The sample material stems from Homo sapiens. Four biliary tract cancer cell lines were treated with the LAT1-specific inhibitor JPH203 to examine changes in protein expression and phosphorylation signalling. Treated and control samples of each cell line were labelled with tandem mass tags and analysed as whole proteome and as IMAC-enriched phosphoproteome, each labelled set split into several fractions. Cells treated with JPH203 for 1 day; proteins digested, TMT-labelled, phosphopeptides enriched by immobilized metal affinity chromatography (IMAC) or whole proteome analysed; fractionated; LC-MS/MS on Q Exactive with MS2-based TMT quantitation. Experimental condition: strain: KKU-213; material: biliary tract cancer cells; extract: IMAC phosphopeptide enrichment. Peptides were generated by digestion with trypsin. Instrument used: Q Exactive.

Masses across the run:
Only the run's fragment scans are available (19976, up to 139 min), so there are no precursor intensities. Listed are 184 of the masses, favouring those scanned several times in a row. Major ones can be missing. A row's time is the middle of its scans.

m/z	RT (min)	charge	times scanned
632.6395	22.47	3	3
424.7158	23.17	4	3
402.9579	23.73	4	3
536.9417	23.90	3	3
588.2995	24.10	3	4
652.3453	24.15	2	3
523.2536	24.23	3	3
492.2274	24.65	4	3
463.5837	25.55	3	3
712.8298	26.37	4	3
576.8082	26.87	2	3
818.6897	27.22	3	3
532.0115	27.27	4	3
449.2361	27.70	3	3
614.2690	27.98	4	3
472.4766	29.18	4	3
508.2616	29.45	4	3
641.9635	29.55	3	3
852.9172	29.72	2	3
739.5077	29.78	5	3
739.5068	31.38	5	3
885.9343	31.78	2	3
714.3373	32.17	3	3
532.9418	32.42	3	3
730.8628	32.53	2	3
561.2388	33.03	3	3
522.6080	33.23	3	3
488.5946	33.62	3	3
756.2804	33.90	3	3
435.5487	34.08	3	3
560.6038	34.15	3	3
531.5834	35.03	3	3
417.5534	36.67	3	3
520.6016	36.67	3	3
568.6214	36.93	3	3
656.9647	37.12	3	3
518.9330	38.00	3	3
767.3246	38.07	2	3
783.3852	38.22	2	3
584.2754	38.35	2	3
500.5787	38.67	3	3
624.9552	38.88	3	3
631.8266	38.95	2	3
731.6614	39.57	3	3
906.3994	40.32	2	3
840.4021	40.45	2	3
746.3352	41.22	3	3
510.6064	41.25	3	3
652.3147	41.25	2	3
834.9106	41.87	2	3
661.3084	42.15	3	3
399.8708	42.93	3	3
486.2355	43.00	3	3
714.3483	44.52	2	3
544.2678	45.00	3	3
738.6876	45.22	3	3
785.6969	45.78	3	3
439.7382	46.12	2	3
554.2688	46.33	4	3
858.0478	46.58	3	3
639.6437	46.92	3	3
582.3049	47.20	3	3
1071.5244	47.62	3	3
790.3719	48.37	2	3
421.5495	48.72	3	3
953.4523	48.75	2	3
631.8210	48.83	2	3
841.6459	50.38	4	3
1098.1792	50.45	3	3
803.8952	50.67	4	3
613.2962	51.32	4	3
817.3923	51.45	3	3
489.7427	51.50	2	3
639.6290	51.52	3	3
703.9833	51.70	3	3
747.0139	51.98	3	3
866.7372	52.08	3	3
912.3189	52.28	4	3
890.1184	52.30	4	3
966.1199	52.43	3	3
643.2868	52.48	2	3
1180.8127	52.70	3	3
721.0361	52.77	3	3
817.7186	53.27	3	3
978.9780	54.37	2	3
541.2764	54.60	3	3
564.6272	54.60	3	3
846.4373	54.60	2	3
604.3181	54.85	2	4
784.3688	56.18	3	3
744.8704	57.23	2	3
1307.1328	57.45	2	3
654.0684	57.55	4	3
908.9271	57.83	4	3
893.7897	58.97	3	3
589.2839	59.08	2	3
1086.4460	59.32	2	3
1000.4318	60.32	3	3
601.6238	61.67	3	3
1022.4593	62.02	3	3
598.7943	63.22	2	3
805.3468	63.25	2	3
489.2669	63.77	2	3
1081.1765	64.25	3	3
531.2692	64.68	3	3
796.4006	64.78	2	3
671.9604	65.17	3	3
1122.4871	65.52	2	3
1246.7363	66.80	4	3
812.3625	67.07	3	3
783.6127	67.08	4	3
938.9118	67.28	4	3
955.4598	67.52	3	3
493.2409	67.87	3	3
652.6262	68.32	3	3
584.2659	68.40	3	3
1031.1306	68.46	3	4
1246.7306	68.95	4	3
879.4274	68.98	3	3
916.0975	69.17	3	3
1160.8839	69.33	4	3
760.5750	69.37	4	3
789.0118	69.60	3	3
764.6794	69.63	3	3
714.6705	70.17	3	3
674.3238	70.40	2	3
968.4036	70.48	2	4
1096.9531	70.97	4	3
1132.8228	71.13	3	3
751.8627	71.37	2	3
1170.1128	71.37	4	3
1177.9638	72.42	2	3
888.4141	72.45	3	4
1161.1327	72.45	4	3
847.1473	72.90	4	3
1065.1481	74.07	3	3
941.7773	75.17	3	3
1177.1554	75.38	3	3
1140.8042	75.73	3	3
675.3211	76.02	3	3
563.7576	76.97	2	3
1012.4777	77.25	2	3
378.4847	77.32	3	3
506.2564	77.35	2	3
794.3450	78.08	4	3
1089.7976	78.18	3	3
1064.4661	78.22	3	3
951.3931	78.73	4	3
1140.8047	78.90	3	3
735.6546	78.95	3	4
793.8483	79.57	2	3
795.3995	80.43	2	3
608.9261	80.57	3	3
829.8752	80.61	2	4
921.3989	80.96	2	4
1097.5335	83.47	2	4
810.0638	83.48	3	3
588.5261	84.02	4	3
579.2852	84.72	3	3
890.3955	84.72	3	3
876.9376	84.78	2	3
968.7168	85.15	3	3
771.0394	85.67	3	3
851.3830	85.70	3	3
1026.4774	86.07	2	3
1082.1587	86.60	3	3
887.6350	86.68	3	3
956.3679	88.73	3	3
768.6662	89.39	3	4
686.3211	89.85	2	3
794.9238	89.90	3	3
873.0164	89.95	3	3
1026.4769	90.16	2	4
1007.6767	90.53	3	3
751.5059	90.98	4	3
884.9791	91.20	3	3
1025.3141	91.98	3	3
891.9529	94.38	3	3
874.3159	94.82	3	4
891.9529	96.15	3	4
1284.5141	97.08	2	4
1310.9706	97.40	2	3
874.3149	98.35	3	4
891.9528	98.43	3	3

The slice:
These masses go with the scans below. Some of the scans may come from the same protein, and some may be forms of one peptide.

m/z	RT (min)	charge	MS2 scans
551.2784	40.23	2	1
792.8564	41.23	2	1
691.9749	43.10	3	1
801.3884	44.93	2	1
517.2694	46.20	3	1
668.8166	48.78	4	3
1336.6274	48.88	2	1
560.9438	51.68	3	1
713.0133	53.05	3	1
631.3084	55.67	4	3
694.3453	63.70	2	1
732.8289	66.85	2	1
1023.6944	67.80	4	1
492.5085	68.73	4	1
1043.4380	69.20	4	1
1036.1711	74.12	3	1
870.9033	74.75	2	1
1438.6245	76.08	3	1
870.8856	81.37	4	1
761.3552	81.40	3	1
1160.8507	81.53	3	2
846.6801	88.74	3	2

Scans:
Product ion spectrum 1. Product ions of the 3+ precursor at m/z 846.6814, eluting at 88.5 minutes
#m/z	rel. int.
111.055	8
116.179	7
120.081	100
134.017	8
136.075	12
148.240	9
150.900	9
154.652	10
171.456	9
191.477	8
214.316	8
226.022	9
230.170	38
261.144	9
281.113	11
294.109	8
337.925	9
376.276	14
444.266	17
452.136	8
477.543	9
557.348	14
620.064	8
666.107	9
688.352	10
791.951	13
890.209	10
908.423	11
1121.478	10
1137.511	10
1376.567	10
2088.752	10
Explained peaks: no ion series assigned
Top candidate: unknown

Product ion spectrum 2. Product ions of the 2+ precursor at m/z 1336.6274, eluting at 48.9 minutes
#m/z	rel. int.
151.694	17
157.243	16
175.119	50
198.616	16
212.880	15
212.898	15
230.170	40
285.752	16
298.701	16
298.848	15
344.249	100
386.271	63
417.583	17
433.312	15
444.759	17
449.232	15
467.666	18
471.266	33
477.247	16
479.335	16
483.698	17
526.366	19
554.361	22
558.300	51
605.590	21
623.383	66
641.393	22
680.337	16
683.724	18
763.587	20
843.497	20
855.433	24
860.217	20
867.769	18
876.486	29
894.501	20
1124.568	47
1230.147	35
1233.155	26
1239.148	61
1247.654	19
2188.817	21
Explained peaks: 175.119: y1 | 471.266: y4 | 558.300: y5 | 855.433: y8 | 386.271: b1 | 554.361: b3 | 641.393: b4 | 623.383: b4-H2O | 894.501: b7-H3PO4 | 526.366: a3 | 477.247: PEHL internal | 230.170: cleaved tag
Top candidate: (+229.16)-RPASPSS(+79.97)PEHLPAT(+79.97)PAESPAQR
Est. probability: 50%
Close rivals: (+229.16)-RPASPS(+79.97)S(+79.97)PEHLPATPAESPAQR [20%]; (+229.16)-RPASPS(+79.97)SPEHLPAT(+79.97)PAESPAQR [10%]
Source protein: Sin3 histone deacetylase corepressor complex component SDS3 (SUDS3, Q9H7L9), if the peptide is right

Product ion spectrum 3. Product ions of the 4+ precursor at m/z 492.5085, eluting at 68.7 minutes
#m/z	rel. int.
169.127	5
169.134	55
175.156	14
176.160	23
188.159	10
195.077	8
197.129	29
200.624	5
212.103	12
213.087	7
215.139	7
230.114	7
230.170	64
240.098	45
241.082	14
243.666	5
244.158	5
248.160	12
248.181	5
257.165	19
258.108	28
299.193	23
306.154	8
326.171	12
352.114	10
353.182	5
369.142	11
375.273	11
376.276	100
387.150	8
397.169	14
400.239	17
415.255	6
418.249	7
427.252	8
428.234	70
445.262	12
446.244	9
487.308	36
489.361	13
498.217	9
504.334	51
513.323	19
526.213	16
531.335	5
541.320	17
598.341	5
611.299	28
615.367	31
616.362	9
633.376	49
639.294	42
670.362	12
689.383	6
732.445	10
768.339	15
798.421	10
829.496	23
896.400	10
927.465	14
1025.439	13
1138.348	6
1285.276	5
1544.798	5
Explained peaks: 376.276: y1 | 504.334: y2 | 633.376: y3 | 732.445: y4 | 829.496: y5 | 415.255: y5(2+) | 397.169: b1 | 526.213: b2 | 639.294: b3 | 768.339: b4 | 896.400: b5 | 1025.439: b6 | 487.308: y2-NH3 | 244.158: y2-NH3(2+) | 615.367: y3-H2O | 428.234: b2-H3PO4 | 541.320: b3-H3PO4 | 670.362: b4-H3PO4 | 798.421: b5-H3PO4 | 927.465: b6-H3PO4 | 498.217: a2 | 611.299: a3 | 169.134: PV-CO internal | 197.129: PV internal | 230.114: EQ-CO internal | 240.098: EQ-H2O internal | 258.108: EQ internal | 326.171: PVE internal | 369.142: EQE-H2O internal | 387.150: EQE internal | 230.170: cleaved tag
Top candidate: (+229.16)-S(+79.97)EIEQEIPVEQK(+229.16)
Est. probability: 99%
Close rivals: none found
Source protein: Nucleolar RNA helicase 2 (DDX21, Q9NR30)

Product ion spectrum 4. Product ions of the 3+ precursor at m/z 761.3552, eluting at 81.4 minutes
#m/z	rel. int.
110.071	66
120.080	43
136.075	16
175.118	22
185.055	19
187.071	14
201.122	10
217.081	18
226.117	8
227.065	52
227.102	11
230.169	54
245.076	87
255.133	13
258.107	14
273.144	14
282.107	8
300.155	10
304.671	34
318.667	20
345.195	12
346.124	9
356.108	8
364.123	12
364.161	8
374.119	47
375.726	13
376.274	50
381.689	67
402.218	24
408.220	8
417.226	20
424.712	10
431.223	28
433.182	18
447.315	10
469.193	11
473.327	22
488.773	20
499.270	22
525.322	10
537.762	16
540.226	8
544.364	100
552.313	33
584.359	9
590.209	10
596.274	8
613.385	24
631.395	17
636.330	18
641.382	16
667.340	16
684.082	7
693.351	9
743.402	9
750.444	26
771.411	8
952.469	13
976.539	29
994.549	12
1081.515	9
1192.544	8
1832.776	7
Explained peaks: 175.118: y1 | 552.313: y4 | 667.340: y5 | 952.469: y8 | 1081.515: y9 | 345.195: b1 | 402.218: b2 | 499.270: b3 | 636.330: b4 | 318.667: b4(2+) | 693.351: b5 | 1192.544: y10-H2O | 381.689: b6-H3PO4(2+) | 431.223: b7-H3PO4(2+) | 300.155: EGL internal | 110.071: imm(H) | 136.075: imm(Y) | 230.169: cleaved tag
Top candidate: (+229.16)-DGPHGS(+79.97)VLEEGLDDYLTR
Est. probability: 99%
Close rivals: none found
Source protein: Centrosomal protein of 120 kDa (CEP120, Q8N960)

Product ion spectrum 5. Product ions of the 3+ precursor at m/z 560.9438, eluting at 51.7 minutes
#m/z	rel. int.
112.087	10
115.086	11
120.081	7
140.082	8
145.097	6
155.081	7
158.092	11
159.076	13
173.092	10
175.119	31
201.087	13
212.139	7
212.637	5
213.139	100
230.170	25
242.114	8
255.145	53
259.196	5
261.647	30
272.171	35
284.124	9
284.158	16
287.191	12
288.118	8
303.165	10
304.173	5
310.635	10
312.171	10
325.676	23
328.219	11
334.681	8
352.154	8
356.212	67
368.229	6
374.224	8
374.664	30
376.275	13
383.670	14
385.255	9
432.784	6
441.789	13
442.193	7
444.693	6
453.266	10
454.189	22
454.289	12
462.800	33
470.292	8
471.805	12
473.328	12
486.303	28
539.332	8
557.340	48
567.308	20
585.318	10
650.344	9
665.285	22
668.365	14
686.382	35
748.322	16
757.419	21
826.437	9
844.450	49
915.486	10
Explained peaks: 175.119: y1 | 272.171: y2 | 385.255: y3 | 486.303: y4 | 557.340: y5 | 686.382: y6 | 757.419: y7 | 844.450: y8 | 915.486: y9 | 287.191: b1 | 454.189: b2 | 665.285: b4 | 158.092: y1-NH3 | 255.145: y2-NH3 | 368.229: y3-NH3 | 539.332: y5-H2O | 356.212: b2-H3PO4 | 453.266: b3-H3PO4 | 567.308: b4-H3PO4 | 748.322: b5-H2O | 259.196: a1 | 145.097: TA-CO internal | 155.081: TA-H2O internal | 159.076: AS internal | 173.092: TA internal | 201.087: AE internal | 288.118: SAE internal | 112.087: imm(R-NH3) | 230.170: cleaved tag
Top candidate: (+229.16)-GS(+79.97)PNTASAEATLPR
Est. probability: 99%
Close rivals: none found
Source protein: Integrator complex assembly factor BRAT1 (BRAT1, Q6PJG6)

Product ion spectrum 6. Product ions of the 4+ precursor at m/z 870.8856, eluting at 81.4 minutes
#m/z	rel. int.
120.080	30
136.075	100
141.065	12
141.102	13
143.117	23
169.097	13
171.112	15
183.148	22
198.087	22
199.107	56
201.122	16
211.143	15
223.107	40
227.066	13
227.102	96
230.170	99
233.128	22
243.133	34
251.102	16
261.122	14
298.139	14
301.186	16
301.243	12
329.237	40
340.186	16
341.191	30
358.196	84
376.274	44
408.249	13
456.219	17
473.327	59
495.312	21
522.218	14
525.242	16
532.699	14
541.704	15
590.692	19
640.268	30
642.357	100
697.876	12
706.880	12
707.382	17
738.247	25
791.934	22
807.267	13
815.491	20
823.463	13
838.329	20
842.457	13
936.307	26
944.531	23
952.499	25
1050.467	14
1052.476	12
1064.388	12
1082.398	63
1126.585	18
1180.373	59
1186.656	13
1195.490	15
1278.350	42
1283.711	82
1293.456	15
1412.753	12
Explained peaks: 376.274: y1 | 473.327: y2 | 815.491: y5 | 408.249: y5(2+) | 944.531: y6 | 1186.656: y8 | 1283.711: y9 | 642.357: y9(2+) | 1412.753: y10 | 706.880: y10(2+) | 791.934: y12(2+) | 842.457: y13(2+) | 952.499: y15(2+) | 341.191: b3 | 456.219: b4 | 738.247: b6 | 1278.350: b10 | 697.876: y10-H2O(2+) | 525.242: b5-H3PO4 | 640.268: b6-H3PO4 | 807.267: b7-H3PO4 | 936.307: b8-H3PO4 | 1180.373: b10-H3PO4 | 590.692: b10-H3PO4(2+) | 1293.456: b11-H3PO4 | 143.117: GL-CO internal | 171.112: GL internal | 183.148: PL-CO internal | 199.107: EP-CO internal | 211.143: PL internal | 223.107: SY-CO internal | 227.102: EP internal | 243.133: LE internal | 251.102: SY internal | 340.186: LEP internal | 136.075: imm(Y) | 230.170: cleaved tag | 707.382: y10(2+)+i
Top candidate: (+42.01)-AARDS(+79.97)DS(+79.97)EEDLVSYGTGLEPLEEGERPK(+229.16)
Est. probability: 99%
Close rivals: none found
Source protein: G patch domain-containing protein 1 (GPATCH1, Q9BRR8)

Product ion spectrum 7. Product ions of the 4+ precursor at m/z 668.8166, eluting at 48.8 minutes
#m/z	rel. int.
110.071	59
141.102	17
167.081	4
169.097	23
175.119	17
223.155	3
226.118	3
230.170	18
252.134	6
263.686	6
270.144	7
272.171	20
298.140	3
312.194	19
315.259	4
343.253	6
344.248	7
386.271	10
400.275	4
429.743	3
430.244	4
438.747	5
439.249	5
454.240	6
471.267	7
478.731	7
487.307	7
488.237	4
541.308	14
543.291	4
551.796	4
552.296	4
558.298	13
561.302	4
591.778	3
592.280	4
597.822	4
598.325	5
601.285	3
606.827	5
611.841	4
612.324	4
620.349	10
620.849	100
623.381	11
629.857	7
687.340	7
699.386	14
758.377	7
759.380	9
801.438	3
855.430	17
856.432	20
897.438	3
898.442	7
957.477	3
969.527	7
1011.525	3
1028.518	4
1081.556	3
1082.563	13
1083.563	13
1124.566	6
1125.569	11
Explained peaks: 175.119: y1 | 471.267: y4 | 558.298: y5 | 687.340: y6 | 758.377: y7 | 855.430: y8 | 1124.566: y11 | 386.271: b1 | 454.240: y4-NH3 | 623.381: b4-H3PO4 | 312.194: b4-H3PO4(2+) | 252.134: PAT-H2O internal | 270.144: PAT internal | 298.140: PAE internal | 110.071: imm(H) | 230.170: cleaved tag
Top candidate: (+229.16)-RPAS(+79.97)PSS(+79.97)PEHLPATPAESPAQR
Est. probability: 70%
Close rivals: (+229.16)-RPAS(+79.97)PS(+79.97)SPEHLPATPAESPAQR [15%]
Source protein: Sin3 histone deacetylase corepressor complex component SDS3 (SUDS3, Q9H7L9)

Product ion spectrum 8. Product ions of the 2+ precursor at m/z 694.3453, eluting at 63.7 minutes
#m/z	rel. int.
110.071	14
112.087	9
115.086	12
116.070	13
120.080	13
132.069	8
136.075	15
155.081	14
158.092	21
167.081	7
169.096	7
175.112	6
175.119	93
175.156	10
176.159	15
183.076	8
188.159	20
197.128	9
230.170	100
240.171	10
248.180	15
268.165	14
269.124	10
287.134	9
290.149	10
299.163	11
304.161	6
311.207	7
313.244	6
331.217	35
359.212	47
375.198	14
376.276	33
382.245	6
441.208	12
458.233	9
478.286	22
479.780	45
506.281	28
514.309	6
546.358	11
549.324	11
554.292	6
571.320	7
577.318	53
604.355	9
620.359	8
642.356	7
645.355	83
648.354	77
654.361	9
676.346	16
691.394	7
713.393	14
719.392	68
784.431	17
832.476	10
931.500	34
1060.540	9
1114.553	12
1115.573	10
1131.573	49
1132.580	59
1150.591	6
Explained peaks: 175.119: y1 | 304.161: y2 | 375.198: y3 | 359.212: b1 | 506.281: b2 | 577.318: b3 | 648.354: b4 | 719.392: b5 | 832.476: b6 | 158.092: y1-NH3 | 287.134: y2-NH3 | 458.233: y4-H3PO4 | 571.320: y5-H3PO4 | 642.356: y6-H3PO4 | 713.393: y7-H3PO4 | 784.431: y8-H3PO4 | 931.500: y9-H3PO4 | 331.217: a1 | 478.286: a2 | 549.324: a3 | 620.359: a4 | 691.394: a5 | 645.355: precursor-H3PO4(2+) | 290.149: FAA internal | 112.087: imm(R-NH3) | 120.080: imm(F) | 230.170: cleaved tag
Top candidate: (+229.16)-EFAAALT(+79.97)AER
Est. probability: 99%
Close rivals: none found
Source protein: Histone-lysine N-methyltransferase EZH2 (EZH2, Q15910)

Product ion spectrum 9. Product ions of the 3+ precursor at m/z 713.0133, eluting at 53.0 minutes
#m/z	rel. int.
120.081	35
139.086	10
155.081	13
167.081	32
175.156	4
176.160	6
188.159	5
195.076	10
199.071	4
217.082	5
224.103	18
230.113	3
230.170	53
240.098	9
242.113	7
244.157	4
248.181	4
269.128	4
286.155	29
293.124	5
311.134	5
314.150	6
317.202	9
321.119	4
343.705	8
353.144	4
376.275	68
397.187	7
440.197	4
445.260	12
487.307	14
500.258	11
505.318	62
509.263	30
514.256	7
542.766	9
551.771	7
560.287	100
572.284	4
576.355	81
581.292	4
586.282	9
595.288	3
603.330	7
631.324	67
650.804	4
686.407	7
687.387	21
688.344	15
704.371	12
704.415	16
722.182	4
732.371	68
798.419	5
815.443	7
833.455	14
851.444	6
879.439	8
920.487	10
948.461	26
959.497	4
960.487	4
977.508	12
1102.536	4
Explained peaks: 376.275: y1 | 948.461: y5 | 688.344: y8(2+) | 595.288: b7(2+) | 586.282: b7-H2O(2+) | 230.170: cleaved tag
Top candidate: (+229.16)-IHDS(+79.97)RRDDY(+79.97)TLK(+229.16)
Est. probability: 40%
Close rivals: none found
Source protein: Inactive polyglycylase TTLL10 (TTLL10, Q6ZVT0), if the peptide is right

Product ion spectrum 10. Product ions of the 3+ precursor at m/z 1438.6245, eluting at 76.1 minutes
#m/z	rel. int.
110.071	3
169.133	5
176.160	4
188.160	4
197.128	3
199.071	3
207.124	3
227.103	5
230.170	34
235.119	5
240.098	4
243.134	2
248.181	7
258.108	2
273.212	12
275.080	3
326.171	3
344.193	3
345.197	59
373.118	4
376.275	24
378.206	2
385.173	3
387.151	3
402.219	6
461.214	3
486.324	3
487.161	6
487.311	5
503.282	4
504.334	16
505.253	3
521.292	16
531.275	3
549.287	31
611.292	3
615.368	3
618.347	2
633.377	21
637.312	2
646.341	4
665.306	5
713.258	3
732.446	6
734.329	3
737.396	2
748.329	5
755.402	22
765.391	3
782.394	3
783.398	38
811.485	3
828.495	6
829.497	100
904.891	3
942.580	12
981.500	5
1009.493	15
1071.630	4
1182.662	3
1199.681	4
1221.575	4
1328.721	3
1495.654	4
Relative to scan 3, the neutral mass is about 2346.85 Da heavier. Shared peaks include that scan's y1, y2, y3, y4 and y5.
Explained peaks: 376.275: y1 | 504.334: y2 | 633.377: y3 | 732.446: y4 | 829.497: y5 | 942.580: y6 | 1071.630: y7 | 1199.681: y8 | 1328.721: y9 | 345.197: b1 | 402.219: b2 | 549.287: b3 | 646.341: b4 | 783.398: b5 | 1009.493: b7 | 505.253: b7(2+) | 1221.575: b9 | 611.292: b9(2+) | 1495.654: b11 | 748.329: b11(2+) | 486.324: y2-H2O | 487.311: y2-NH3 | 615.368: y3-H2O | 811.485: y5-H2O | 1182.662: y8-NH3 | 531.275: b3-H2O | 765.391: b5-H2O | 521.292: a3 | 618.347: a4 | 755.402: a5 | 981.500: a7 | 169.133: PV-CO internal | 197.128: PV internal | 207.124: PH-CO internal | 227.103: PE internal | 235.119: PH internal | 240.098: EQ-H2O internal | 243.134: EI internal | 258.108: EQ internal | 275.080: C(+57.02)N internal | 326.171: PVE internal | 373.118: PDC(+57.02) internal | 387.151: EQE internal | 461.214: PHPE internal | 487.161: PDC(+57.02)N internal | 713.258: PEPDC(+57.02)N internal | 110.071: imm(H) | 230.170: cleaved tag
Top candidate: (+229.16)-N(+0.98)GFPHPEPDC(+57.02)NPS(+79.97)EAAS(+79.97)EESNSEIEQEIPVEQK(+229.16)
Est. probability: 90%
Close rivals: none found
Source protein: Nucleolar RNA helicase 2 (DDX21, Q9NR30)

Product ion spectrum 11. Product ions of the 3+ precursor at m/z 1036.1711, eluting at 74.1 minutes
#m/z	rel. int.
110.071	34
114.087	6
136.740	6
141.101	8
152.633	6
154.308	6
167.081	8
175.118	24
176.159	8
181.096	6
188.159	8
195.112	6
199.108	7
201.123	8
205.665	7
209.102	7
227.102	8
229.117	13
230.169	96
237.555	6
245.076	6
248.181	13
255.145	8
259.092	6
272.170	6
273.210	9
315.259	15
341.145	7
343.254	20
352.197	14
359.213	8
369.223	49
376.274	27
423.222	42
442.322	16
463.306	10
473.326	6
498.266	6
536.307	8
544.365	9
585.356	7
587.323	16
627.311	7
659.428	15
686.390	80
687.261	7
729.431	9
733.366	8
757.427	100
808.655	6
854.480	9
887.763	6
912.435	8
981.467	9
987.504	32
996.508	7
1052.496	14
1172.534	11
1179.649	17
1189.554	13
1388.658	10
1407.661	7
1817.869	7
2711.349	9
Explained peaks: 175.118: y1 | 272.170: y2 | 369.223: y3 | 498.266: y4 | 627.311: y5 | 912.435: y8 | 343.254: b1 | 442.322: b2 | 686.390: b4 | 757.427: b5 | 854.480: b6 | 1179.649: b9 | 255.145: y2-NH3 | 352.197: y3-NH3 | 981.467: y9-H3PO4 | 1052.496: y10-H3PO4 | 1189.554: y11-H3PO4 | 1388.658: y13-H3PO4 | 315.259: a1 | 729.431: a5 | 195.112: PP internal | 199.108: EP-CO internal | 201.123: VE-CO internal | 209.102: HA internal | 227.102: EP internal | 229.117: VE internal | 245.076: ED internal | 259.092: EE internal | 423.222: PPID internal | 536.307: PPIDL internal | 110.071: imm(H) | 230.169: cleaved tag
Top candidate: (+229.16)-IVEDAPPIDLQAEAQHAS(+79.97)GEVEEPPR
Est. probability: 99%
Close rivals: none found
Source protein: DNA-directed RNA polymerase II subunit RPB2 (POLR2B, P30876)

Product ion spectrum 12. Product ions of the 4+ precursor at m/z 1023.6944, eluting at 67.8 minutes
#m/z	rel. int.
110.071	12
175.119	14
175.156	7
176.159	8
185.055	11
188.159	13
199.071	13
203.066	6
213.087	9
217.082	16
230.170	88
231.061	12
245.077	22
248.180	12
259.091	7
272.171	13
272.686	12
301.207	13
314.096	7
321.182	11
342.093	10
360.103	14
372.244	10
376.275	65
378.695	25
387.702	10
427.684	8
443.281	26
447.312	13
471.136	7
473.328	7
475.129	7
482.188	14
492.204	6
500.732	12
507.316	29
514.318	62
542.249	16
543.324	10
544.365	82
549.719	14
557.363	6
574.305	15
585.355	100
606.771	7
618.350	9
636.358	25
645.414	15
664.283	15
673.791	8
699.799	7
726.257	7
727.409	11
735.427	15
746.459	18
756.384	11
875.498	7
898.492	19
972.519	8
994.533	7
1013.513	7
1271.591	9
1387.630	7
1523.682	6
Explained peaks: 376.275: y1 | 507.316: y2 | 636.358: y3 | 735.427: y4 | 898.492: y5 | 1013.513: y6 | 1271.591: y8 | 1523.682: y10 | 427.684: b5(2+) | 492.204: b6(2+) | 549.719: b7(2+) | 618.350: y3-H2O | 321.182: b4-H3PO4(2+) | 756.384: b5-H3PO4 | 378.695: b5-H3PO4(2+) | 500.732: b7-H3PO4(2+) | 342.093: DED-H2O internal | 360.103: DED internal | 110.071: imm(H) | 230.170: cleaved tag
Top candidate: (+229.16)-GRES(+79.97)DEDTEDAS(+79.97)ETDLAK(+229.16)HDEEDYVEMK(+229.16) via the M+1 peak
Est. probability: 40%
Close rivals: (+229.16)-GRES(+79.97)DEDT(+79.97)EDASETDLAK(+229.16)HDEEDYVEMK(+229.16) via the M+1 peak [25%]; (+229.16)-GRES(+79.97)DEDTEDASET(+79.97)DLAK(+229.16)HDEEDYVEMK(+229.16) via the M+1 peak [25%]
Source protein: Sin3 histone deacetylase corepressor complex component SDS3 (SUDS3, Q9H7L9)

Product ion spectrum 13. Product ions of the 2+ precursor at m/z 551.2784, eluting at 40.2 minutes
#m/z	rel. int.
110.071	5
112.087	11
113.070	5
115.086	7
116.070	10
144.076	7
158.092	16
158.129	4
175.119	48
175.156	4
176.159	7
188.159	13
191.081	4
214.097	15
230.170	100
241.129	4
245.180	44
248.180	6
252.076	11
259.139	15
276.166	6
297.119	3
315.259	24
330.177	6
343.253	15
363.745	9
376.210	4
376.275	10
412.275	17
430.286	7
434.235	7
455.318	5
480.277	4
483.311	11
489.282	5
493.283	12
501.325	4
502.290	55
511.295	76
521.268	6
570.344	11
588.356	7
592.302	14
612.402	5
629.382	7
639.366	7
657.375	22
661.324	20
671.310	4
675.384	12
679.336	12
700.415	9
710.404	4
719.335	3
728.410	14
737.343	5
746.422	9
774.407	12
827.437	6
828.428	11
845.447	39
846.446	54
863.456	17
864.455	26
Explained peaks: 175.119: y1 | 276.166: y2 | 434.235: y4 | 521.268: y5 | 592.302: y6 | 343.253: b1 | 158.092: y1-NH3 | 259.139: y2-NH3 | 330.177: y3-NH3 | 661.324: y7-H3PO4 | 412.275: b2-H3PO4 | 483.311: b3-H3PO4 | 570.344: b4-H3PO4 | 657.375: b5-H3PO4 | 737.343: b5-H2O | 728.410: b6-H3PO4 | 315.259: a1 | 502.290: precursor-H3PO4(2+) | 112.087: imm(R-NH3) | 230.170: cleaved tag
Top candidate: (+229.16)-IS(+79.97)ASSATR
Est. probability: 95%
Close rivals: none found
Source protein: Paxillin (PXN, P49023)

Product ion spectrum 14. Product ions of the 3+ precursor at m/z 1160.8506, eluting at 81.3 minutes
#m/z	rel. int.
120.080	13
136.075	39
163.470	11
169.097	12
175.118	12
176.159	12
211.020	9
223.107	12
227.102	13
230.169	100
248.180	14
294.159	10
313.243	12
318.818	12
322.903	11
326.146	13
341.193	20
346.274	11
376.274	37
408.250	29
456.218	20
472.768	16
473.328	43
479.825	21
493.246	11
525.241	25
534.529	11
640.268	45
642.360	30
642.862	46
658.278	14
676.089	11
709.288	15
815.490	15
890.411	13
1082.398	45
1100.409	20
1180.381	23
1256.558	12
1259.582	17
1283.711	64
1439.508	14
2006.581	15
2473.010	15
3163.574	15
Explained peaks: 376.274: y1 | 473.328: y2 | 815.490: y5 | 408.250: y5(2+) | 472.768: y6(2+) | 1283.711: y9 | 642.360: y9(2+) | 341.193: b3 | 456.218: b4 | 658.278: b6 | 525.241: b5-H2O | 640.268: b6-H2O | 1100.409: b10-H3PO4 | 1180.381: b10-H2O | 227.102: EP internal | 136.075: imm(Y) | 230.169: cleaved tag | 642.862: y9(2+)+i
Top candidate: (+42.01)-AARDSDS(+79.97)EEDLVS(+79.97)YGTGLEPLEEGERPK(+229.16)
Est. probability: 40%
Close rivals: (+42.01)-AARDSDS(+79.97)EEDLVSYGT(+79.97)GLEPLEEGERPK(+229.16) [20%]; (+42.01)-AARDSDS(+79.97)EEDLVSY(+79.97)GTGLEPLEEGERPK(+229.16) [15%]
Source protein: G patch domain-containing protein 1 (GPATCH1, Q9BRR8), if the peptide is right

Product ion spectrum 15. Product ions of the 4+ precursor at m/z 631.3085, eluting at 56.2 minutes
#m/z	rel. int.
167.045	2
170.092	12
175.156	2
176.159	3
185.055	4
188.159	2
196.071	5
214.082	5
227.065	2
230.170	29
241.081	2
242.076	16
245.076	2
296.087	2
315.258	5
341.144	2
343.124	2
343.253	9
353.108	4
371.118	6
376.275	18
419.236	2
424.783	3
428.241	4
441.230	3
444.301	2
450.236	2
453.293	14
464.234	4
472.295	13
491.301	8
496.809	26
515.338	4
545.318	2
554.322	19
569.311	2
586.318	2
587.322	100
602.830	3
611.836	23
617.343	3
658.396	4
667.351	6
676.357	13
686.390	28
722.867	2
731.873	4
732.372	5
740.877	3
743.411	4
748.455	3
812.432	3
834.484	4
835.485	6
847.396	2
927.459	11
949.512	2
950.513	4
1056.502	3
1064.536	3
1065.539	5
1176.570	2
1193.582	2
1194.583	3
Explained peaks: no ion series assigned
Top candidate: not identified

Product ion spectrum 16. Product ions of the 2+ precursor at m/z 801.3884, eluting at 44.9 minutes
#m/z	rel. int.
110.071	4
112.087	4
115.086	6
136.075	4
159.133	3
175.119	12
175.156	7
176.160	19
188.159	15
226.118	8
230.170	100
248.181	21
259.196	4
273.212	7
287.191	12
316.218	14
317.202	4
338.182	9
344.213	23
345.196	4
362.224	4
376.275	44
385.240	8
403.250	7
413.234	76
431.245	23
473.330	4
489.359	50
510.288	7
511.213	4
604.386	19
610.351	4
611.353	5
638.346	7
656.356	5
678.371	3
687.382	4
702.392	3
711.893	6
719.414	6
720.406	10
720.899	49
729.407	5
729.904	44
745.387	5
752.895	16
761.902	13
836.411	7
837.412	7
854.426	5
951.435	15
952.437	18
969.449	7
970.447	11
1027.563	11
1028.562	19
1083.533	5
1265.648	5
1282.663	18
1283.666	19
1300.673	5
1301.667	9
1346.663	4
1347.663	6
Explained peaks: 376.275: y1 | 489.359: y2 | 604.386: y3 | 719.414: y4 | 287.191: b1 | 344.213: b2 | 511.213: b3 | 702.392: y4-NH3 | 1027.563: y7-CH4SO | 413.234: b3-H3PO4 | 510.288: b4-H3PO4 | 638.346: b5-H3PO4 | 259.196: a1 | 316.218: a2 | 230.170: cleaved tag
Top candidate: (+229.16)-GGS(+79.97)PQM(+15.99)DDIK(+229.16)
Est. probability: 99%
Close rivals: none found
Source protein: Translation initiation factor eIF2B subunit epsilon (EIF2B5, Q13144)

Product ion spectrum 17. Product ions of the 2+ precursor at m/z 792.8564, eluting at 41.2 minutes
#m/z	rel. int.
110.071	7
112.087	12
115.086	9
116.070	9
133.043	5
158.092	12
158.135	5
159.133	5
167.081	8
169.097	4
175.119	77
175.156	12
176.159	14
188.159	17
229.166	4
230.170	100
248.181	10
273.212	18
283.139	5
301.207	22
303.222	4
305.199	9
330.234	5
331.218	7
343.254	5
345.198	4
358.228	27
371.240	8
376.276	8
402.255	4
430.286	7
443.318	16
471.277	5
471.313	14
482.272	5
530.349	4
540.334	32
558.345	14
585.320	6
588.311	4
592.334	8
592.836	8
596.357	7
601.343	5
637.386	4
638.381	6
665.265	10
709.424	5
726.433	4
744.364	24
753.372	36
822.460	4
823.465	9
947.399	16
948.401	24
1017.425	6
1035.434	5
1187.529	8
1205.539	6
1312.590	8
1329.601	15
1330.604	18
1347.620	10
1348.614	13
Explained peaks: 175.119: y1 | 665.265: y5 | 947.399: y8 | 301.207: b1 | 358.228: b2 | 471.313: b3 | 158.092: y1-NH3 | 540.334: b4-H3PO4 | 637.386: b5-H3PO4 | 822.460: b7-H3PO4 | 273.212: a1 | 330.234: a2 | 443.318: a3 | 283.139: PAN internal | 112.087: imm(R-NH3) | 133.043: imm(C(cam)) | 230.170: cleaved tag
Top candidate: (+229.16)-AGLS(+79.97)PANC(+57.02)QSDR
Est. probability: 95%
Close rivals: none found
Source protein: Ribosome biogenesis protein BMS1 homolog (BMS1, Q14692)

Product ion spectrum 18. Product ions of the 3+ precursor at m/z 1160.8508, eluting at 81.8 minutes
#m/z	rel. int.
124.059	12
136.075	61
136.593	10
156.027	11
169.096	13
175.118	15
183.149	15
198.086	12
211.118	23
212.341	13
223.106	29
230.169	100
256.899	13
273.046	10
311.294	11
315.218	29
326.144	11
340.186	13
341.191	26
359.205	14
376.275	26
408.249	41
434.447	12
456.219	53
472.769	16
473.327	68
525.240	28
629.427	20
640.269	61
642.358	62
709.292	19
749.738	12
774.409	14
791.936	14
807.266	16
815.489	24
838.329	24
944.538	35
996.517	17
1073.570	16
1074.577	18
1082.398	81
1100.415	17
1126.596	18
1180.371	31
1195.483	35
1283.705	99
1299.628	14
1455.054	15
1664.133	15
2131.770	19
Explained peaks: 376.275: y1 | 473.327: y2 | 629.427: y3 | 315.218: y3(2+) | 815.489: y5 | 408.249: y5(2+) | 944.538: y6 | 472.769: y6(2+) | 1073.570: y7 | 1283.705: y9 | 642.358: y9(2+) | 791.936: y12(2+) | 341.191: b3 | 456.219: b4 | 525.240: b5-H3PO4 | 640.269: b6-H3PO4 | 807.266: b7-H3PO4 | 1180.371: b10-H3PO4 | 1195.483: b21-H2O(2+) | 340.186: LEP internal | 136.075: imm(Y) | 230.169: cleaved tag | 1074.577: y7+i
Top candidate: (+42.01)-AARDS(+79.97)DS(+79.97)EEDLVSYGTGLEPLEEGERPK(+229.16)
Est. probability: 35%
Close rivals: (+42.01)-AARDS(+79.97)DSEEDLVS(+79.97)YGTGLEPLEEGERPK(+229.16) [30%]; (+42.01)-AARDS(+79.97)DSEEDLVSYGT(+79.97)GLEPLEEGERPK(+229.16) [10%]; (+42.01)-AARDS(+79.97)DSEEDLVSY(+79.97)GTGLEPLEEGERPK(+229.16) [10%]
Source protein: G patch domain-containing protein 1 (GPATCH1, Q9BRR8)

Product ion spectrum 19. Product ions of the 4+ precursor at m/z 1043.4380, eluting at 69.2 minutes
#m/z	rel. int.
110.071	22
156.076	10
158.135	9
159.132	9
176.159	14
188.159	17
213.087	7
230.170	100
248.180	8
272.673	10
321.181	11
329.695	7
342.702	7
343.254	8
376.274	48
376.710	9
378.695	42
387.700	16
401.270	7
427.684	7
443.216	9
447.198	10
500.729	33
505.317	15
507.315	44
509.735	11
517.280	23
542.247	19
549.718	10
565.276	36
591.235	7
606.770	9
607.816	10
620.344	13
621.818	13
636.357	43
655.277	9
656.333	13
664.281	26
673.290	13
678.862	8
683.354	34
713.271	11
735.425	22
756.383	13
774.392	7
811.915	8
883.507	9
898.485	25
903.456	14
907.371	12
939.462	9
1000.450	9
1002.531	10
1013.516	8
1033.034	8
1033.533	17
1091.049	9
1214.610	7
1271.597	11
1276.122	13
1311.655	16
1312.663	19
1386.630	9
Explained peaks: 376.274: y1 | 507.315: y2 | 636.357: y3 | 735.425: y4 | 898.485: y5 | 1013.516: y6 | 1271.597: y8 | 1386.630: y9 | 1033.034: y13(2+) | 427.684: b5(2+) | 549.718: b7(2+) | 321.181: b4-H3PO4(2+) | 756.383: b5-H3PO4 | 378.695: b5-H3PO4(2+) | 443.216: b6-H3PO4(2+) | 1000.450: b7-H3PO4 | 500.729: b7-H3PO4(2+) | 591.235: b8-H3PO4(2+) | 713.271: b10-H3PO4(2+) | 110.071: imm(H) | 230.170: cleaved tag | 1033.533: y13(2+)+i
Top candidate: (+229.16)-GRES(+79.97)DEDT(+79.97)EDAS(+79.97)ETDLAK(+229.16)HDEEDYVEMK(+229.16)
Est. probability: 55%
Close rivals: (+229.16)-GRES(+79.97)DEDT(+79.97)EDASET(+79.97)DLAK(+229.16)HDEEDYVEMK(+229.16) [35%]; (+229.16)-GRES(+79.97)DEDTEDAS(+79.97)ET(+79.97)DLAK(+229.16)HDEEDYVEMK(+229.16) [5%]
Source protein: Sin3 histone deacetylase corepressor complex component SDS3 (SUDS3, Q9H7L9)

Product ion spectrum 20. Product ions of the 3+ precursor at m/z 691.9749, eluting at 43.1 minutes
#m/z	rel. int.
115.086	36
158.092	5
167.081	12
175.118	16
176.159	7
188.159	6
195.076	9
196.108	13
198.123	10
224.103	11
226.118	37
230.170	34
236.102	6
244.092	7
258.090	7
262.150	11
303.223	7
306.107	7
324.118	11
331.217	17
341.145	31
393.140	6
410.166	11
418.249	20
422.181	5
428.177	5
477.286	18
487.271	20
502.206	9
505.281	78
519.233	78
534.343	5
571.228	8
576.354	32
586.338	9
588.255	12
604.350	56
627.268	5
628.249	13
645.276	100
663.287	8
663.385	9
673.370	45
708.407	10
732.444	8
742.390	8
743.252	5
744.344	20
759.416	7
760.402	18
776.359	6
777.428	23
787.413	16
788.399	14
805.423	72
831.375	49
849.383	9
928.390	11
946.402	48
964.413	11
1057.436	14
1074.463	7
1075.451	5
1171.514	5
Explained peaks: 175.118: y1 | 262.150: y2 | 422.181: y3 | 519.233: y4 | 743.252: y6 | 331.217: b1 | 418.249: b2 | 505.281: b3 | 604.350: b4 | 805.423: b6 | 158.092: y1-NH3 | 502.206: y4-NH3 | 588.255: y5-H3PO4 | 645.276: y6-H3PO4 | 744.344: y7-H3PO4 | 831.375: y8-H3PO4 | 946.402: y9-H3PO4 | 1074.463: y10-H3PO4 | 1171.514: y11-H3PO4 | 487.271: b3-H2O | 586.338: b4-H2O | 673.370: b5-H2O | 787.413: b6-H2O | 788.399: b6-NH3 | 303.223: a1 | 477.286: a3 | 576.354: a4 | 777.428: a6 | 198.123: PQ-CO internal | 226.118: PQ internal | 244.092: QD internal | 258.090: PC(+57.02) internal | 341.145: PQD internal | 428.177: PQDS internal | 230.170: cleaved tag
Top candidate: (+229.16)-TSSVSNPQDSVGS(+79.97)PC(+57.02)SR
Est. probability: 99%
Close rivals: none found
Source protein: Paxillin (PXN, P49023)

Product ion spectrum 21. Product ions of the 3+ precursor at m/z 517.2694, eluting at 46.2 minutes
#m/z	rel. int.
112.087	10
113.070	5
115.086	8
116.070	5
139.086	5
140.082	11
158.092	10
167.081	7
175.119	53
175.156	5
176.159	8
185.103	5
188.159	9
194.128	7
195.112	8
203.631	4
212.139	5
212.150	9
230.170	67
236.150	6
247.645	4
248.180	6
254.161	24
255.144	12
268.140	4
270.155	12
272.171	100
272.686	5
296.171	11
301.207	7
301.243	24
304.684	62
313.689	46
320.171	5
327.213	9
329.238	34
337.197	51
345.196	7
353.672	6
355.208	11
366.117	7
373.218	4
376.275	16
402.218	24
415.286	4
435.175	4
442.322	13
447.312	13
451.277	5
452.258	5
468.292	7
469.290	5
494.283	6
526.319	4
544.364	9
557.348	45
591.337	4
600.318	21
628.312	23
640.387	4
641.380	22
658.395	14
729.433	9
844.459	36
Explained peaks: 175.119: y1 | 272.171: y2 | 353.672: y5(2+) | 329.238: b1 | 442.322: b2 | 557.348: b3 | 658.395: b4 | 729.433: b5 | 844.459: b6 | 158.092: y1-NH3 | 254.161: y2-H2O | 255.144: y2-NH3 | 355.208: y3-H3PO4 | 435.175: y3-H2O | 304.684: y5-H3PO4(2+) | 640.387: b4-H2O | 301.243: a1 | 112.087: imm(R-NH3) | 230.170: cleaved tag
Top candidate: (+229.16)-VLDTADPRT(+79.97)PR
Est. probability: 99%
Close rivals: none found
Source protein: Centromere protein T (CENPT, Q96BT3)

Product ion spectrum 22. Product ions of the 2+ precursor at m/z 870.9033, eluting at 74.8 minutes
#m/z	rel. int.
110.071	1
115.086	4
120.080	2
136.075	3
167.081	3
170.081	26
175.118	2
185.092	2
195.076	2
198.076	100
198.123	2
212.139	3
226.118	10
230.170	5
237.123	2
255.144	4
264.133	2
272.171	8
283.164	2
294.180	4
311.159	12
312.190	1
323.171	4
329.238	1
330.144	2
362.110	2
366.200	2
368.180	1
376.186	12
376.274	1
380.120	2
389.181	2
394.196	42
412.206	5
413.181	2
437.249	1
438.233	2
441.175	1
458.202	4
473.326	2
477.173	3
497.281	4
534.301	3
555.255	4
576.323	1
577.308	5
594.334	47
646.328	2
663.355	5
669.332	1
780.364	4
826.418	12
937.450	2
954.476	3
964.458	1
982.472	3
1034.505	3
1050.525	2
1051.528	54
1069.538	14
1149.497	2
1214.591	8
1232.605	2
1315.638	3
Explained peaks: 175.118: y1 | 272.171: y2 | 497.281: y5 | 594.334: y6 | 255.144: y2-NH3 | 577.308: y6-NH3 | 663.355: y7-H3PO4 | 230.170: cleaved tag
Top candidate: (+229.16)-T(+79.97)VARGDAS(+79.97)PGAPPR
Est. probability: 65%
Close rivals: none found
Source protein: Tenascin-X (TNXB, P22105), if the peptide is right

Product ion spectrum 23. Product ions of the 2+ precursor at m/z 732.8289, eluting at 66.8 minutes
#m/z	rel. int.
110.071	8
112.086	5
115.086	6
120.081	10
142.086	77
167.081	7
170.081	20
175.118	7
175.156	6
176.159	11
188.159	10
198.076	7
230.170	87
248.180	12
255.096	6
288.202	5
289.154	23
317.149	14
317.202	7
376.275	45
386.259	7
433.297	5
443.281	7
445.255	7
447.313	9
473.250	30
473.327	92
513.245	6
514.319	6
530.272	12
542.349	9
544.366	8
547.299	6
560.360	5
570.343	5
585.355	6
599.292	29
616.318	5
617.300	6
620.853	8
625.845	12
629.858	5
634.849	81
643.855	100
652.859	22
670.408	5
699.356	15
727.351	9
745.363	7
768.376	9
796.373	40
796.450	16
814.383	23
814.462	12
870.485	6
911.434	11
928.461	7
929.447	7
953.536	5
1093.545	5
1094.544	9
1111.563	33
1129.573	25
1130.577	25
Explained peaks: 175.118: y1 | 443.281: b3 | 514.319: b4 | 585.355: b5 | 473.250: y4-H3PO4 | 796.450: b8-H3PO4 | 112.086: imm(R-NH3) | 230.170: cleaved tag
Top candidate: (+229.16)-AAAAAGT(+79.97)ATS(+79.97)QR
Est. probability: 55%
Close rivals: (+229.16)-AAAAAGT(+79.97)AT(+79.97)SQR [25%]; (+229.16)-AAAAAGTAT(+79.97)S(+79.97)QR [10%]
Source protein: Protein SGT1 homolog (SUGT1, Q9Y2Z0)

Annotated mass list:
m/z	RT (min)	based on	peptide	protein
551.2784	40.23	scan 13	(+229.16)-IS(+79.97)ASSATR	PXN
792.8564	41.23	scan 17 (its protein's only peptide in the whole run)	(+229.16)-AGLS(+79.97)PANC(+57.02)QSDR	BMS1 (rests on one peptide)
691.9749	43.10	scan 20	(+229.16)-TSSVSNPQDSVGS(+79.97)PC(+57.02)SR	PXN
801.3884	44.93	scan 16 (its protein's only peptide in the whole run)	(+229.16)-GGS(+79.97)PQM(+15.99)DDIK(+229.16)	EIF2B5 (rests on one peptide)
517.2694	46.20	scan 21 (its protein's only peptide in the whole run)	(+229.16)-VLDTADPRT(+79.97)PR	CENPT (rests on one peptide)
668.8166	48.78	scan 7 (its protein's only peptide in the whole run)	(+229.16)-RPAS(+79.97)PSS(+79.97)PEHLPATPAESPAQR (site uncertain)	SUDS3 (rests on one peptide)
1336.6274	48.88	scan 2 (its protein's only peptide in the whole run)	(+229.16)-RPASPSS(+79.97)PEHLPAT(+79.97)PAESPAQR (only a guess)	SUDS3, if the peptide is right (rests on one peptide)
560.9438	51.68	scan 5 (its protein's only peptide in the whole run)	(+229.16)-GS(+79.97)PNTASAEATLPR	BRAT1 (rests on one peptide)
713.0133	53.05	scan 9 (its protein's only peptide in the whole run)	(+229.16)-IHDS(+79.97)RRDDY(+79.97)TLK(+229.16) (only a guess)	TTLL10, if the peptide is right (rests on one peptide)
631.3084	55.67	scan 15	unlabelled	-
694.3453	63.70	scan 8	(+229.16)-EFAAALT(+79.97)AER	EZH2
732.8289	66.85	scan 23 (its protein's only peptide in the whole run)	(+229.16)-AAAAAGT(+79.97)ATS(+79.97)QR (site uncertain)	SUGT1 (rests on one peptide)
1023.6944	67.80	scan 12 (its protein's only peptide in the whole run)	(+229.16)-GRES(+79.97)DEDTEDAS(+79.97)ETDLAK(+229.16)HDEEDYVEMK(+229.16) via the M+1 peak (site uncertain)	SUDS3 (rests on one peptide)
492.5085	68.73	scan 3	(+229.16)-S(+79.97)EIEQEIPVEQK(+229.16)	DDX21
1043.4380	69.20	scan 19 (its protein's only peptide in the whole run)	(+229.16)-GRES(+79.97)DEDT(+79.97)EDAS(+79.97)ETDLAK(+229.16)HDEEDYVEMK(+229.16) (site uncertain)	SUDS3 (rests on one peptide)
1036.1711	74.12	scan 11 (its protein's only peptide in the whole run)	(+229.16)-IVEDAPPIDLQAEAQHAS(+79.97)GEVEEPPR	POLR2B (rests on one peptide)
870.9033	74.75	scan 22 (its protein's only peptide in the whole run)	(+229.16)-T(+79.97)VARGDAS(+79.97)PGAPPR (uncertain)	TNXB, if the peptide is right (rests on one peptide)
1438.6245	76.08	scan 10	(+229.16)-N(+0.98)GFPHPEPDC(+57.02)NPS(+79.97)EAAS(+79.97)EESNSEIEQEIPVEQK(+229.16)	DDX21
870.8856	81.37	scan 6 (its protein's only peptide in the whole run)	(+42.01)-AARDS(+79.97)DS(+79.97)EEDLVSYGTGLEPLEEGERPK(+229.16)	GPATCH1 (rests on one peptide)
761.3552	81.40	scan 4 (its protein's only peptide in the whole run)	(+229.16)-DGPHGS(+79.97)VLEEGLDDYLTR	CEP120 (rests on one peptide)
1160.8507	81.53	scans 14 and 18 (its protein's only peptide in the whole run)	(+42.01)-AARDSDS(+79.97)EEDLVS(+79.97)YGTGLEPLEEGERPK(+229.16) (only a guess)	GPATCH1, if the peptide is right (rests on one peptide)
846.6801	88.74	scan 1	unlabelled	-

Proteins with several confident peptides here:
- Scans 3 and 10: 2 peptides of Nucleolar RNA helicase 2 (DDX21, Q9NR30). These scans cover residues 152-184 of its 783 residues.
- Scans 7, 12 and 19: 2 peptides of Sin3 histone deacetylase corepressor complex component SDS3 (SUDS3, Q9H7L9). These scans cover residues 42-69 and 231-252 of its 328 residues. Scan 2 may belong here too.
- Scans 13 and 20: 2 peptides of Paxillin (PXN, P49023). These scans cover residues 94-110 and 257-264 of its 591 residues.